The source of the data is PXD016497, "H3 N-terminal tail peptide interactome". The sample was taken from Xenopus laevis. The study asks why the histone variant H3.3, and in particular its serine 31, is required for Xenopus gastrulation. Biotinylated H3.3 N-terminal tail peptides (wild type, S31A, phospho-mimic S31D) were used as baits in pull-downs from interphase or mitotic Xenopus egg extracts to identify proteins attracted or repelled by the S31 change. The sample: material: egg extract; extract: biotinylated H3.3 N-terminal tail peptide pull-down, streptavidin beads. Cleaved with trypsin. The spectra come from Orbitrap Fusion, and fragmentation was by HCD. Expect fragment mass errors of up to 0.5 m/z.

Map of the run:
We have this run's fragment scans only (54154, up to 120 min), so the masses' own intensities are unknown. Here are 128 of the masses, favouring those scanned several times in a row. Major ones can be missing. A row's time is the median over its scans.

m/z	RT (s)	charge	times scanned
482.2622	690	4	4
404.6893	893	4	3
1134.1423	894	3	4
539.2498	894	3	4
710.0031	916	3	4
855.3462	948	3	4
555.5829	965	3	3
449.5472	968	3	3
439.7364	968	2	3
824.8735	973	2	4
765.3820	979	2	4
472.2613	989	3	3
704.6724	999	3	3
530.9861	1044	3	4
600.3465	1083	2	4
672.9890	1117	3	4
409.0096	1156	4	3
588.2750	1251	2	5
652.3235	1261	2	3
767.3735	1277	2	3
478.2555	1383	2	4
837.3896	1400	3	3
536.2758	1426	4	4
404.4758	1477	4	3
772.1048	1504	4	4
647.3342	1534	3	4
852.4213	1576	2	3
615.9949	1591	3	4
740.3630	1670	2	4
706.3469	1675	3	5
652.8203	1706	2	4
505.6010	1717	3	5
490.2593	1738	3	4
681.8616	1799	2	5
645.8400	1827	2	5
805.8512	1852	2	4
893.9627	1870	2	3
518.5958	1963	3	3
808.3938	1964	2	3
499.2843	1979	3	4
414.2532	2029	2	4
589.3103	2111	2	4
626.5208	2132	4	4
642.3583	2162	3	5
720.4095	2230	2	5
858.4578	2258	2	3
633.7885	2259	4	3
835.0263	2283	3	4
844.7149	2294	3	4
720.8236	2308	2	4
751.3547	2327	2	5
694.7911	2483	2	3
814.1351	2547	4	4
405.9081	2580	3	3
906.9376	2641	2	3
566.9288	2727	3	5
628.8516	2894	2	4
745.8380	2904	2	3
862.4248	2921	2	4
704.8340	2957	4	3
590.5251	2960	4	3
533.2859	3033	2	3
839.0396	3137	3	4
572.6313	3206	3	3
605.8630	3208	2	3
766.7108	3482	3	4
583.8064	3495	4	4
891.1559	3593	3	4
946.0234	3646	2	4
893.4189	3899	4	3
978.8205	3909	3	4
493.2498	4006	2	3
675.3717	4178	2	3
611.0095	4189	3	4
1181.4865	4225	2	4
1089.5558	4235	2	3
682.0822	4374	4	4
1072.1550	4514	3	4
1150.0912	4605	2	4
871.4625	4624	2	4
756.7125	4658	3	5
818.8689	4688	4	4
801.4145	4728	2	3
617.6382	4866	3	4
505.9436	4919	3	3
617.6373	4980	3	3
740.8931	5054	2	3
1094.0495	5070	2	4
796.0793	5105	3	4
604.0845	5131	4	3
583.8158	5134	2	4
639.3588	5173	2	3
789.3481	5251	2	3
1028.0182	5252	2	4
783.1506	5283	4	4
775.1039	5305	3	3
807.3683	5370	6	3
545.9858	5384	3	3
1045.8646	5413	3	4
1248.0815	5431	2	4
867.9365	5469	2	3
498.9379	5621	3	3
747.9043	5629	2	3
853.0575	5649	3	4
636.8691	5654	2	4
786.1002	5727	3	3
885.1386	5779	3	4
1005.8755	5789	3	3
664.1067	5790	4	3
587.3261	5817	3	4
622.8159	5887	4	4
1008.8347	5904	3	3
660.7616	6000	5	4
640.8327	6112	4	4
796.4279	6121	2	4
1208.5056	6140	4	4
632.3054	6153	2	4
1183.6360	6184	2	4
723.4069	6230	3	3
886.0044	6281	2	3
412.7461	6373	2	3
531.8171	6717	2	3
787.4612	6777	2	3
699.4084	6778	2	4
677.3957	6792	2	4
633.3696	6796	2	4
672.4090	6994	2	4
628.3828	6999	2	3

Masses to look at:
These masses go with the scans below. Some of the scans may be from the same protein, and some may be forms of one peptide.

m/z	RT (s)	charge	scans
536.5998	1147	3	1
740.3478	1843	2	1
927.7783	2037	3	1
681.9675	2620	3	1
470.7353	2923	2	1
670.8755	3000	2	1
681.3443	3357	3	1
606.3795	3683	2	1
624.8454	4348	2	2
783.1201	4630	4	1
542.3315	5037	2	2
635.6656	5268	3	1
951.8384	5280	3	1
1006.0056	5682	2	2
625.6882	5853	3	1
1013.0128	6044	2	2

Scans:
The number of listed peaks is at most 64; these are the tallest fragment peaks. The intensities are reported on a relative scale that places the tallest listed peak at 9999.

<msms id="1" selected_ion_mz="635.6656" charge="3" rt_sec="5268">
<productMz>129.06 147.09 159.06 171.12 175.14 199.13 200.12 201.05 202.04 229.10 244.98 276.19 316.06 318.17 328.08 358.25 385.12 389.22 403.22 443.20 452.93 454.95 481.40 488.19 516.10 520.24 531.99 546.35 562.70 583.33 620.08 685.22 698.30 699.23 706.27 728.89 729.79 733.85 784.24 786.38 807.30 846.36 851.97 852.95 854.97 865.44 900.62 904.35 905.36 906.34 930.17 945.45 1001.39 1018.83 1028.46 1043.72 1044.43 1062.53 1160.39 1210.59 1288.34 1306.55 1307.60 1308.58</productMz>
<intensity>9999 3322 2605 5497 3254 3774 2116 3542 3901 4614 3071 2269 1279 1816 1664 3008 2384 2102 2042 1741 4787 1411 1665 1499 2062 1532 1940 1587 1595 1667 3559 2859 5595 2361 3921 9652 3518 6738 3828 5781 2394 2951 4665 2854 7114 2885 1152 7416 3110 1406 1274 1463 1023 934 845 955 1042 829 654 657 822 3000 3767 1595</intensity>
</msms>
Matched peaks: 147.09 = y1, 276.19 = y2, 389.22 = y3, 520.24 = y4, 706.27 = y5, 807.30 = y6, 904.35 = y7, 452.93 = y7²⁺, 488.19 = y8²⁺, 1062.53 = y9, 531.99 = y9²⁺, 1306.55 = y11, 229.10 = b2, 358.25 = b3, 1001.39 = b9, 129.06 = y1-H2O, 1044.43 = y9-H2O, 201.05 = a2, 443.20 = a4, 159.06 = immonium W, 905.36 = y7 iso1
Ranking:
  LDELKPFSAPTWMIEK | 0.99
Source protein: Deoxynucleotidyltransferase terminal-interacting protein 1 (XELAEV_18046529mg, A0A974BTH0)

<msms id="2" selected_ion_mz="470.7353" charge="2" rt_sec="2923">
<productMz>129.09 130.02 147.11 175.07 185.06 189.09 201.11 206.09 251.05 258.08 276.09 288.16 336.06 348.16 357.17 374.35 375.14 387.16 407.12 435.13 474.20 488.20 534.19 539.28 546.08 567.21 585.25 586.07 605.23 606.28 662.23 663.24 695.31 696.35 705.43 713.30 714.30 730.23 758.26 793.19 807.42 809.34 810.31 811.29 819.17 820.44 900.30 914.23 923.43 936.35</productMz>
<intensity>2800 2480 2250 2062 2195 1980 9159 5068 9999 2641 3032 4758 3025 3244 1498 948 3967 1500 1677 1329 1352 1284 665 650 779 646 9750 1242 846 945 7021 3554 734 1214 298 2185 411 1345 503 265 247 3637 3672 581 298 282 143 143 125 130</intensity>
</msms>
Matched peaks: 147.11 = y1, 276.09 = y2, 375.14 = y3, 474.20 = y4, 605.23 = y5, 662.23 = y6, 809.34 = y7, 336.06 = b3, 129.09 = y1-H2O, 258.08 = y2-H2O, 357.17 = y3-H2O, 251.05 = a2, 663.24 = y6 iso1
Ranking:
  MFGMVVEK | 0.99
Source protein: Exportin-2 (cse1l, Q6GMY9)

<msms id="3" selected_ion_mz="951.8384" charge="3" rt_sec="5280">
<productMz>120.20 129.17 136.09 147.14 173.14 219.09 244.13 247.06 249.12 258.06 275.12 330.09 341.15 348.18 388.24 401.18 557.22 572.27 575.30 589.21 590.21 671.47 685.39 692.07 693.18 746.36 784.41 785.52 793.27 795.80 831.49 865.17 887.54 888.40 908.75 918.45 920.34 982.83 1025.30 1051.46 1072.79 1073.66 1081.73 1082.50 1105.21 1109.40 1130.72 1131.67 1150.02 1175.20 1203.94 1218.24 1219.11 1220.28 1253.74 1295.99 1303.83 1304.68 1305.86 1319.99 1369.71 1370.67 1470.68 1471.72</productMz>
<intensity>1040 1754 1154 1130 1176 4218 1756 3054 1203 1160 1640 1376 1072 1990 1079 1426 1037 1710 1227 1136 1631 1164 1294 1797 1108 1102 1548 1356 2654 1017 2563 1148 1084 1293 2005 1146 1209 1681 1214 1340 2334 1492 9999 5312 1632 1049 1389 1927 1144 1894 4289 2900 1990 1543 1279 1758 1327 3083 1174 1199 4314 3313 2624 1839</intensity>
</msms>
Matched peaks: 147.14 = y1, 275.12 = y2, 388.24 = y3, 572.27 = y5, 671.47 = y6, 784.41 = y7, 1369.71 = y13, 685.39 = y13²⁺, 1470.68 = y14, 982.83 = y18²⁺, 1081.73 = y20²⁺, 1218.24 = y23²⁺, 1253.74 = y24²⁺, 1304.68 = y25²⁺, 247.06 = b2, 348.18 = b3, 258.06 = y2-NH3, 330.09 = b3-H2O, 401.18 = b4-H2O, 219.09 = a2, 918.45 = y17²⁺ or b18-H2O²⁺, 1370.67 = y13 iso1, 1471.72 = y14 iso1
Ranking:
  VFTASSVPTENHITPGQSTDLVALLQK | 0.99
Source protein: Ubiquitin-associated protein 2 isoform X1 (ubap2.S, A0A8J0U316)

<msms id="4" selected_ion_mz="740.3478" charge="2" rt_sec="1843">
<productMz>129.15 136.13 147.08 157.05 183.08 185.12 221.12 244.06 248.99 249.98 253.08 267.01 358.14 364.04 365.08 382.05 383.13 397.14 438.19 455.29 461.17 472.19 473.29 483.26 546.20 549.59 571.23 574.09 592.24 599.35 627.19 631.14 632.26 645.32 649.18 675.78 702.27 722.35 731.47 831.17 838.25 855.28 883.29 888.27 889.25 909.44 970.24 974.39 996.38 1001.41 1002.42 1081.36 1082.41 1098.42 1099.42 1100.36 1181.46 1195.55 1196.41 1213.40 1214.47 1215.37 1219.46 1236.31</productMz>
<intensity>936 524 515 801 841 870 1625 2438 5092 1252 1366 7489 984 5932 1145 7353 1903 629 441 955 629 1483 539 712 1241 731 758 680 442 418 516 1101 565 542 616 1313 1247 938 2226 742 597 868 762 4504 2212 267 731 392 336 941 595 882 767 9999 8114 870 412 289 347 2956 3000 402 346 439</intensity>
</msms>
Matched peaks: 147.08 = y1, 244.06 = y2, 358.14 = y3, 472.19 = y4, 571.23 = y5, 702.27 = y6, 831.17 = y7, 888.27 = y8, 1001.41 = y9, 1098.42 = y10, 1213.40 = y11, 675.78 = y12²⁺, 267.01 = b2, 382.05 = b3, 592.24 = b5, 649.18 = b6, 909.44 = b8, 455.29 = b8²⁺, 1236.31 = b11, 1081.36 = y10-NH3, 1195.55 = y11-H2O, 1196.41 = y11-NH3, 248.99 = b2-H2O, 364.04 = b3-H2O, 461.17 = b4-H2O, 574.09 = b5-H2O, 631.14 = b6-H2O, 1219.46 = b11-NH3, 731.47 = precursor-H2O²⁺, 365.08 = b3-H2O iso1, 383.13 = b3 iso1, 473.29 = y4 iso1, 632.26 = b6-H2O iso1, 889.25 = y8 iso1, 1002.42 = y9 iso1, 1082.41 = y10-NH3 iso1, 1099.42 = y10 iso1
Ranking:
  EHDPIGEMVNNPK | 0.99
Source protein: Exportin-2 (cse1l, Q6GMY9)

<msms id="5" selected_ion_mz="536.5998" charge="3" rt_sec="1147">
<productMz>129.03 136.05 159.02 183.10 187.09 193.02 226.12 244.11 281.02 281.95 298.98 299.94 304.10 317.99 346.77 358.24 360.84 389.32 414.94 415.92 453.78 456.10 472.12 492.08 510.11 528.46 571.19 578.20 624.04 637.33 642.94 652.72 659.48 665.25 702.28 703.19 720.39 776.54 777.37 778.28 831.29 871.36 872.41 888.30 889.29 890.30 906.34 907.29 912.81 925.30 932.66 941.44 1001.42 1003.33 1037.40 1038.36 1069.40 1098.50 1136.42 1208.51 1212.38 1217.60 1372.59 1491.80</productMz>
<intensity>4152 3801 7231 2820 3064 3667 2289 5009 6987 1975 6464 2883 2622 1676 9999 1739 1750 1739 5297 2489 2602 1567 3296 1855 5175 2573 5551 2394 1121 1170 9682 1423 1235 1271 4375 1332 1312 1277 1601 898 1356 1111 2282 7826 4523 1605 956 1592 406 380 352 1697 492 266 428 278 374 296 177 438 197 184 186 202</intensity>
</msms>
Compared with scan 4, this peptide measures about 128.10 Da heavier. The peaks in common include that scan's y3, y4, y5, y6, y7, y8, y9 and y10. Moved by the same mass: that scan's b3 to 510.11 (b4 here), b5 to 720.39 (b6 here), b6 to 777.37 (b7 here), b8 to 1037.40 (b9 here).
Matched peaks: 244.11 = y2, 358.24 = y3, 472.12 = y4, 571.19 = y5, 702.28 = y6, 831.29 = y7, 888.30 = y8, 1001.42 = y9, 1098.50 = y10, 510.11 = b4, 304.10 = b5²⁺, 720.39 = b6, 360.84 = b6²⁺, 777.37 = b7, 389.32 = b7²⁺, 906.34 = b8, 453.78 = b8²⁺, 1037.40 = b9, 346.77 = b9³⁺, 1136.42 = b10, 129.03 = y1-H2O, 226.12 = y2-H2O, 492.08 = b4-H2O, 778.28 = b7 iso1, 889.29 = y8 iso1, 1038.36 = b9 iso1
Ranking:
  KEHDPIGEMVNNPK | 0.99
Source protein: Exportin-2 (cse1l, Q6GMY9)

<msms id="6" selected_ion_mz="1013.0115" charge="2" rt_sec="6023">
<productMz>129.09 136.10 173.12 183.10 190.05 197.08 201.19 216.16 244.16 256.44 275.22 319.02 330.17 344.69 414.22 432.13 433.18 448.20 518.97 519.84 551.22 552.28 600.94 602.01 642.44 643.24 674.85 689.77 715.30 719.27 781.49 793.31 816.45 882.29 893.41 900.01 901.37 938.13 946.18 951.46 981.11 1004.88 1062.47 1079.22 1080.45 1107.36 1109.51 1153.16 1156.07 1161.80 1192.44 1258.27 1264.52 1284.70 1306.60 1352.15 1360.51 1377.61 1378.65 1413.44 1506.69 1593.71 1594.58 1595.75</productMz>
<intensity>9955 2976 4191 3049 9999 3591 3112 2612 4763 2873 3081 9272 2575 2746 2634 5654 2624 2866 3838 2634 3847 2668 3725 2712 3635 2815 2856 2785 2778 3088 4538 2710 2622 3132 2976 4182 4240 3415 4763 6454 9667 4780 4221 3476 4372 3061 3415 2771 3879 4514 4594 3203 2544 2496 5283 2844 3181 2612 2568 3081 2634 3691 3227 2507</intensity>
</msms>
Matched peaks: 275.22 = y2, 551.22 = y4, 781.49 = y6, 951.46 = y8, 1079.22 = y9, 1192.44 = y10, 1306.60 = y11, 1377.61 = y12, 689.77 = y12²⁺, 1506.69 = y13, 1593.71 = y14, 190.05 = b1, 319.02 = b2, 432.13 = b3, 518.97 = b4, 719.27 = b6, 946.18 = b8, 414.22 = b3-H2O, 136.10 = immonium Y, 1378.65 = y12 iso1, 1594.58 = y14 iso1
Ranking:
  [Acetyl]-M[Oxidation]ELSEANLQGLTEYLKK | 0.99
Source protein: a variant or close relative of Exportin-2 (cse1l, Q6GMY9)

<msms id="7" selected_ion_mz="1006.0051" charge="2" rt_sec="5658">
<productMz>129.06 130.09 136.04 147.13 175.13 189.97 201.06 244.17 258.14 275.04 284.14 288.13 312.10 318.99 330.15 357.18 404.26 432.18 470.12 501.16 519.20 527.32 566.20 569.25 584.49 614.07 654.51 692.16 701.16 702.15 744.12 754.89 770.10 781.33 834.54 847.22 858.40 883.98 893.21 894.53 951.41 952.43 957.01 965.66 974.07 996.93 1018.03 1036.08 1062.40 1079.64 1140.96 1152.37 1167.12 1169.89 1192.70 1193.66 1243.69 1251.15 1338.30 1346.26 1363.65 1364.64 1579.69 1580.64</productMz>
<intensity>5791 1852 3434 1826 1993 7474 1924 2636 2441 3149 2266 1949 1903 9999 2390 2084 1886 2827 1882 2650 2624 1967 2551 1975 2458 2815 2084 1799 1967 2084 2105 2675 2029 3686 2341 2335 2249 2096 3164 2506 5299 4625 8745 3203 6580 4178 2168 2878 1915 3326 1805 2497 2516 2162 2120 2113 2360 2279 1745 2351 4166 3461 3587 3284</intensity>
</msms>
Matched peaks: 147.13 = y1, 275.04 = y2, 781.33 = y6, 894.53 = y7, 951.41 = y8, 1079.64 = y9, 1192.70 = y10, 1363.65 = y12, 1579.69 = y14, 189.97 = b1, 318.99 = b2, 432.18 = b3, 519.20 = b4, 129.06 = y1-H2O, 258.14 = y2-NH3, 1062.40 = y9-NH3, 501.16 = b4-H2O, 996.93 = precursor-H2O²⁺, 136.04 = immonium Y, 1364.64 = y12 iso1, 1580.64 = y14 iso1
Ranking:
  [Acetyl]-M[Oxidation]ELSEGNLQGLTEYLKK | 0.99
Source protein: Exportin-2 (cse1l, Q6GMY9)

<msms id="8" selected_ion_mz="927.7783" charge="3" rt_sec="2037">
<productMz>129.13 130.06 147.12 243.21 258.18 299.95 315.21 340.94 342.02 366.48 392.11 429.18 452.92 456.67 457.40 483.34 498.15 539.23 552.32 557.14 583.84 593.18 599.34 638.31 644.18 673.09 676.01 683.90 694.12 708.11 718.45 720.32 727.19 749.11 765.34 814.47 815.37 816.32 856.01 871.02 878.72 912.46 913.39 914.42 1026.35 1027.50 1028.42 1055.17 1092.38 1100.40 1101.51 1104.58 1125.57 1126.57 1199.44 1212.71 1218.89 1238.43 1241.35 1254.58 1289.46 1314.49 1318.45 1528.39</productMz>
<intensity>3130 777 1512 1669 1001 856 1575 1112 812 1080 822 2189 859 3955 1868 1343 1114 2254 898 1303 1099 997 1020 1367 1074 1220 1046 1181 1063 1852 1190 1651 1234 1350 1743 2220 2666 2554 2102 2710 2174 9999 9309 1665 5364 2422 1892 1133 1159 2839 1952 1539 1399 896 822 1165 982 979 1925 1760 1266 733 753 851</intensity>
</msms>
Matched peaks: 147.12 = y1, 718.45 = y6, 815.37 = y7, 912.46 = y8, 456.67 = y8²⁺, 1026.35 = y9, 1125.57 = y10, 429.18 = b4, 557.14 = b5, 765.34 = b14²⁺, 878.72 = b16²⁺, 1318.45 = b24²⁺, 129.13 = y1-H2O, 539.23 = b5-H2O, 1314.49 = a12, 720.32 = y13²⁺ or b13-H2O²⁺, 1027.50 = y9 iso1, 1126.57 = y10 iso1
Ranking:
  ADLEQPTTKDQDDAQVNPPSQEVQK | 0.99
Source protein: Condensin complex subunit 1 (LOC398080, B7ZSB4)

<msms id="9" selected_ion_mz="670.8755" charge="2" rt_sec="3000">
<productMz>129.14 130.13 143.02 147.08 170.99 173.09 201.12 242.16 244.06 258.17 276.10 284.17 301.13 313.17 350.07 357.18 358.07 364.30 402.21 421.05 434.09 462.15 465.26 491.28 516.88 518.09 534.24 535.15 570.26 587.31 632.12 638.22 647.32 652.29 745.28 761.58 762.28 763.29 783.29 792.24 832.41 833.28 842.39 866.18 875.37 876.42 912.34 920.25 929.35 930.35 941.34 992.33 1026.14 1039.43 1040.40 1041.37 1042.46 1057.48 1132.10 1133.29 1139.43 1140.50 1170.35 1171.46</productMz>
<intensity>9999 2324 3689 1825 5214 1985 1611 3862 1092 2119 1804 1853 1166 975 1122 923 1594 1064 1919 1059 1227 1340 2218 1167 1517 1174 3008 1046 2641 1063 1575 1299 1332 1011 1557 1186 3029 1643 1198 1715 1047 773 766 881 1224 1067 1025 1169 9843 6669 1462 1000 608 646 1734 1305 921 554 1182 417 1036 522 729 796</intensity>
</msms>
Matched peaks: 147.08 = y1, 632.12 = y5, 745.28 = y6, 832.41 = y7, 929.35 = y8, 465.26 = y8²⁺, 1057.48 = y9, 1170.35 = y10, 170.99 = b2, 284.17 = b3, 129.14 = y1-H2O, 242.16 = y2-H2O, 912.34 = y8-NH3, 1039.43 = y9-H2O, 1040.40 = y9-NH3, 491.28 = b5-H2O, 143.02 = a2, 930.35 = y8 iso1, 1041.37 = y9-NH3 iso1
Ranking:
  AVLQPSINEEIK | 0.90
  AVLQPSINEIEK | 0.10
Two adjacent residues could be the other way round.
Source protein: Deoxynucleotidyltransferase terminal-interacting protein 1 (XELAEV_18046529mg, A0A974BTH0)

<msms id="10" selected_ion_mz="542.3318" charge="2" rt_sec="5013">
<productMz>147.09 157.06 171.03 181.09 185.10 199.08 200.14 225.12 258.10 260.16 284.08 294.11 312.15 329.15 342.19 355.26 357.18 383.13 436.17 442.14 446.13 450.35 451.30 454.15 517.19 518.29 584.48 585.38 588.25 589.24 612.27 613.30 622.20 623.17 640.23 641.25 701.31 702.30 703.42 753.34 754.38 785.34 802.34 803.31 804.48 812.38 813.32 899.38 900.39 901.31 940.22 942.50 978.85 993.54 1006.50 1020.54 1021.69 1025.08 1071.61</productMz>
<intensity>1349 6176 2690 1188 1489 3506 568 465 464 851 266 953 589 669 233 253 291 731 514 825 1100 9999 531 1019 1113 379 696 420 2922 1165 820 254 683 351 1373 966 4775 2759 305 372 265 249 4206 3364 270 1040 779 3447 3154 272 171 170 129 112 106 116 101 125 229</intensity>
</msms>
Matched peaks: 147.09 = y1, 260.16 = y2, 446.13 = y3, 517.19 = y4, 588.25 = y5, 701.31 = y6, 802.34 = y7, 899.38 = y8, 450.35 = y8²⁺, 185.10 = b2, 383.13 = b4, 785.34 = y7-NH3, 157.06 = a2, 355.26 = a4, 518.29 = y4 iso1, 589.24 = y5 iso1, 702.30 = y6 iso1
Ranking:
  AIPTIAAWIK | 0.99
Source protein: glutathione transferase (hpgds.S, Q7SZA7)

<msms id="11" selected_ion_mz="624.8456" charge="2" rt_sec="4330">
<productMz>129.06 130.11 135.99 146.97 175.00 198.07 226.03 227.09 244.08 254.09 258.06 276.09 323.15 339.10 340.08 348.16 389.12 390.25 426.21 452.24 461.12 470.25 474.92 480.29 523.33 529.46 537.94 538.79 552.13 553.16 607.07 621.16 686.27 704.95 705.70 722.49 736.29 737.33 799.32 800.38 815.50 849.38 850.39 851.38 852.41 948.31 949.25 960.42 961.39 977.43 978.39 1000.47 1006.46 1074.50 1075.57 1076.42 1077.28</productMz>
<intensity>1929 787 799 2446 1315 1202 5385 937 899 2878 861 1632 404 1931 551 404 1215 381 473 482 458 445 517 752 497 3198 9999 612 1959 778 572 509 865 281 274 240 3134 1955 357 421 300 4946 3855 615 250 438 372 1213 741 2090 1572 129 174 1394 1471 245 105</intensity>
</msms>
Matched peaks: 276.09 = y2, 389.12 = y3, 552.13 = y4, 736.29 = y6, 849.38 = y7, 977.43 = y8, 1074.50 = y9, 537.94 = y9²⁺, 175.00 = b2, 129.06 = y1-H2O, 258.06 = y2-H2O, 960.42 = y8-NH3, 254.09 = b3-H2O, 244.08 = a3, 146.97 = y1 or a2, 135.99 = immonium Y, 390.25 = y3 iso1, 553.16 = y4 iso1, 737.33 = y6 iso1, 961.39 = y8-NH3 iso1, 978.39 = y8 iso1
Ranking:
  SSPQLLAYLEK | 0.99
Source protein: glutathione transferase (hpgds.S, Q7SZA7)

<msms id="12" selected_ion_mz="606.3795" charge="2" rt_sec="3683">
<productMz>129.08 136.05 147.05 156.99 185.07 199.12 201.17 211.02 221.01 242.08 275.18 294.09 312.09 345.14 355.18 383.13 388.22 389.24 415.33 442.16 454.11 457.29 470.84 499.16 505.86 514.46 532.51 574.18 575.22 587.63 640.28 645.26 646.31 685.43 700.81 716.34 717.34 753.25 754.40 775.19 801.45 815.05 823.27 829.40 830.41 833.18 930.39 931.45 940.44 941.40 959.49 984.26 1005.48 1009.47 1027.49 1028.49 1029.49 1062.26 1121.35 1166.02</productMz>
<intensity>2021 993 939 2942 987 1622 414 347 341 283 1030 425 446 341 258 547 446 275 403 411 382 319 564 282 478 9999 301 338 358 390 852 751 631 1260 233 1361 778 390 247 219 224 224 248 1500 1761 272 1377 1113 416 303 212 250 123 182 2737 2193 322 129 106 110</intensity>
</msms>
Against scan 10, the neutral mass is about 128.10 Da heavier. Shared peaks include that scan's b2, b4 and y1. Shifted by that mass: that scan's y2 to 388.22 (y3 here), y3 to 574.18 (y4 here), y4 to 645.26 (y5 here), y5 to 716.34 (y6 here), y6 to 829.40 (y7 here).
Matched peaks: 147.05 = y1, 275.18 = y2, 388.22 = y3, 574.18 = y4, 645.26 = y5, 716.34 = y6, 829.40 = y7, 415.33 = y7²⁺, 930.39 = y8, 1027.49 = y9, 514.46 = y9²⁺, 185.07 = b2, 383.13 = b4, 129.08 = y1-H2O, 1009.47 = y9-H2O, 156.99 = a2, 355.18 = a4, 717.34 = y6 iso1, 1028.49 = y9 iso1
Ranking:
  AIPTIAAWIKK | 0.99
Source protein: glutathione transferase (hpgds.S, Q7SZA7)

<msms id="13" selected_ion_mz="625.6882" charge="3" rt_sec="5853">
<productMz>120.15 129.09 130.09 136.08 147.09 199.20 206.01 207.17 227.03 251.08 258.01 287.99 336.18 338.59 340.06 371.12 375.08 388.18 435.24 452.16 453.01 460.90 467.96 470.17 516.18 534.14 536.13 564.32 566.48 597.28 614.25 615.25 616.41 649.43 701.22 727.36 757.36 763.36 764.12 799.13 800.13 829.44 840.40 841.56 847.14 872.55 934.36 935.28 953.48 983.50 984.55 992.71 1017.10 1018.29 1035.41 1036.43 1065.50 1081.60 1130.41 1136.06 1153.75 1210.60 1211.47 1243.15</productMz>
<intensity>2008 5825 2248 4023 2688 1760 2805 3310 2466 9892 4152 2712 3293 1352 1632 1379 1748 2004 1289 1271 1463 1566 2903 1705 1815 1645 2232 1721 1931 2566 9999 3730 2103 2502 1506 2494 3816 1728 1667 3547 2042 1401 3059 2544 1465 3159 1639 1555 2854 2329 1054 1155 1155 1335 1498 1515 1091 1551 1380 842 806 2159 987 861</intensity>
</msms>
Compared with scan 2, the neutral mass is about 934.59 Da heavier. Shared peaks include that scan's b3 and y1. Moved by the same mass: scan 2's y2 to 1210.60 (y10 here).
Matched peaks: 147.09 = y1, 388.18 = y3, 614.25 = y5, 727.36 = y6, 840.40 = y7, 953.48 = y8, 1081.60 = y9, 1210.60 = y10, 799.13 = y14²⁺, 872.55 = y15²⁺, 336.18 = b3, 1035.41 = b9, 129.09 = y1-H2O, 371.12 = y3-NH3, 251.08 = a2, 120.15 = immonium F, 615.25 = y5 iso1, 1211.47 = y10 iso1
Ranking:
  MFGMVVEKIIIPEIQK | 0.99
Source protein: Exportin-2 (cse1l, Q6GMY9)

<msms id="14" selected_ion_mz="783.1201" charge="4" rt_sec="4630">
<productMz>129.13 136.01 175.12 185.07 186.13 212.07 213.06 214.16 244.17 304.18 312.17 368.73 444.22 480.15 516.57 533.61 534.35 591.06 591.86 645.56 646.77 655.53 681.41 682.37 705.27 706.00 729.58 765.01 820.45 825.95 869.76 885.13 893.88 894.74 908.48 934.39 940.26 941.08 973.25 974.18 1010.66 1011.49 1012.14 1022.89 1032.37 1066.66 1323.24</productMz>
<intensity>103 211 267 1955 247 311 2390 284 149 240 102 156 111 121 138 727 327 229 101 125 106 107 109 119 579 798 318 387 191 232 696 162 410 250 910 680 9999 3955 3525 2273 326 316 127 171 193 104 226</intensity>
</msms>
Matched peaks: 175.12 = y1, 304.18 = y4²⁺, 729.58 = y11²⁺, 765.01 = y12²⁺, 893.88 = y14²⁺, 869.76 = y21³⁺, 940.26 = y23³⁺, 973.25 = y24³⁺, 213.06 = b2, 185.07 = a2, 136.01 = immonium Y
Ranking:
  VIVPNMEFRAADEEAFEDNSEEYIRR | 0.99
Source protein: Exportin-2 (cse1l, Q6GMY9)

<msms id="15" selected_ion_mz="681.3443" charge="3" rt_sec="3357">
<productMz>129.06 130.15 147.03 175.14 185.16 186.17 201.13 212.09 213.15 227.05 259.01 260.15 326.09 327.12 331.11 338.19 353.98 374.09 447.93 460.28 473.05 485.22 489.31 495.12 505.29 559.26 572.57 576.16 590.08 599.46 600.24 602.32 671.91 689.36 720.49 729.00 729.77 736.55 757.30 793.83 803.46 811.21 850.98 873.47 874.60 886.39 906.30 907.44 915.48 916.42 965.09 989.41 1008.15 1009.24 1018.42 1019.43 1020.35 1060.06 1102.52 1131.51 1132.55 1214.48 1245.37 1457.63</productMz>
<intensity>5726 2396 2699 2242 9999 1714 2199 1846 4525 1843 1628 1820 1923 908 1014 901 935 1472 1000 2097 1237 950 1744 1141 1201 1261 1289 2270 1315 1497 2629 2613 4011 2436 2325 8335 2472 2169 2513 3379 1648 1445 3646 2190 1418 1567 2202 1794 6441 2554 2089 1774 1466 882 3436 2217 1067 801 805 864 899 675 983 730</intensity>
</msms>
Matched peaks: 147.03 = y1, 260.15 = y2, 331.11 = y3, 600.24 = y5, 915.48 = y8, 1018.42 = y9, 1131.51 = y10, 729.00 = y13²⁺, 793.83 = y14²⁺, 850.98 = y15²⁺, 965.09 = y17²⁺, 213.15 = b2, 129.06 = y1-H2O, 185.16 = a2, 916.42 = y8 iso1, 1019.43 = y9 iso1
Ranking:
  IVEDEPNNICEADRIAIK | 0.99
Source protein: a variant or close relative of Exportin-2 (cse1l, Q6GMY9)

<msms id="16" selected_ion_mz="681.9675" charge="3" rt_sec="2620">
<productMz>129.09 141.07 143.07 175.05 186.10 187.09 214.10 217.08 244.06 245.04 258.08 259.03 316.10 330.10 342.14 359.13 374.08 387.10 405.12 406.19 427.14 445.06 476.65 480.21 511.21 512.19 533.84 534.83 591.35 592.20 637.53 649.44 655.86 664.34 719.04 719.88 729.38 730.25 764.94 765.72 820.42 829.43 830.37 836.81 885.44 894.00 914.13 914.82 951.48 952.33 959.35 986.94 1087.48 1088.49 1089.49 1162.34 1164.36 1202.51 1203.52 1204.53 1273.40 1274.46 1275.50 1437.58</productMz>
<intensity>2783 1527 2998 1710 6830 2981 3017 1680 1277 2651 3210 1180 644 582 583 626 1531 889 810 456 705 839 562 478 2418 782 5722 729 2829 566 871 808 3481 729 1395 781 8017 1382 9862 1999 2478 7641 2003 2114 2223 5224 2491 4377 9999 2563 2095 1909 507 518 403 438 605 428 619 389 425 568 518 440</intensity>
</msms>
Against scan 14, this peptide measures about 1085.57 Da lighter. The peaks in common include scan 14's y1, y11²⁺, y12²⁺ and y14²⁺.
Matched peaks: 175.05 = y1, 476.65 = y7²⁺, 533.84 = y8²⁺, 591.35 = y9²⁺, 655.86 = y10²⁺, 729.38 = y11²⁺, 764.94 = y12²⁺, 829.43 = y13²⁺, 894.00 = y14²⁺, 951.48 = y15²⁺, 986.94 = y16²⁺, 143.07 = b2, 258.08 = b3, 387.10 = b4, 1437.58 = b13, 427.14 = y3-NH3, 820.42 = y13-H2O²⁺, 1162.34 = b11-NH3, 359.13 = a4
Ranking:
  AADEEAFEDNSEEYIRR | 0.99
Source protein: Exportin-2 (cse1l, Q6GMY9)

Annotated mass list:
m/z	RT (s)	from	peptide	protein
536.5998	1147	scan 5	KEHDPIGEMVNNPK	cse1l
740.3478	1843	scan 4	EHDPIGEMVNNPK	cse1l
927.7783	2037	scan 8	ADLEQPTTKDQDDAQVNPPSQEVQK	Condensin complex subunit 1 (B7ZSB4)
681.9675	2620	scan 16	AADEEAFEDNSEEYIRR	cse1l
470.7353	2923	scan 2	MFGMVVEK	cse1l
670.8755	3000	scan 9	AVLQPSINEEIK	Deoxynucleotidyltransferase terminal-interacting protein 1 (A0A974BTH0)
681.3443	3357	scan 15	IVEDEPNNICEADRIAIK	a variant or close relative of cse1l
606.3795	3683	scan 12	AIPTIAAWIKK	hpgds.S
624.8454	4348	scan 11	SSPQLLAYLEK	hpgds.S
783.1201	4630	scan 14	VIVPNMEFRAADEEAFEDNSEEYIRR	cse1l
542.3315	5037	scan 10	AIPTIAAWIK	hpgds.S
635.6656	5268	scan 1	LDELKPFSAPTWMIEK	Deoxynucleotidyltransferase terminal-interacting protein 1 (A0A974BTH0)
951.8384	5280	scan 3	VFTASSVPTENHITPGQSTDLVALLQK	ubap2.S
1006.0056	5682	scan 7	[Acetyl]-M[Oxidation]ELSEGNLQGLTEYLKK	cse1l
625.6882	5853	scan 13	MFGMVVEKIIIPEIQK	cse1l
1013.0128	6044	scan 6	[Acetyl]-M[Oxidation]ELSEANLQGLTEYLKK	a variant or close relative of cse1l

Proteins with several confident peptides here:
- Scans 1 and 9: 2 peptides of Deoxynucleotidyltransferase terminal-interacting protein 1 (XELAEV_18046529mg, A0A974BTH0). These scans cover residues 58-69 and 278-293 of its 306 residues.
- Scans 2, 4, 5, 6, 7, 13, 14, 15 and 16: 9 peptides of Exportin-2 (cse1l, Q6GMY9) or of its close relatives.
- Scans 10, 11 and 12: 3 peptides of glutathione transferase (hpgds.S, Q7SZA7). These scans cover residues 118-128 and 178-188 of its 197 residues.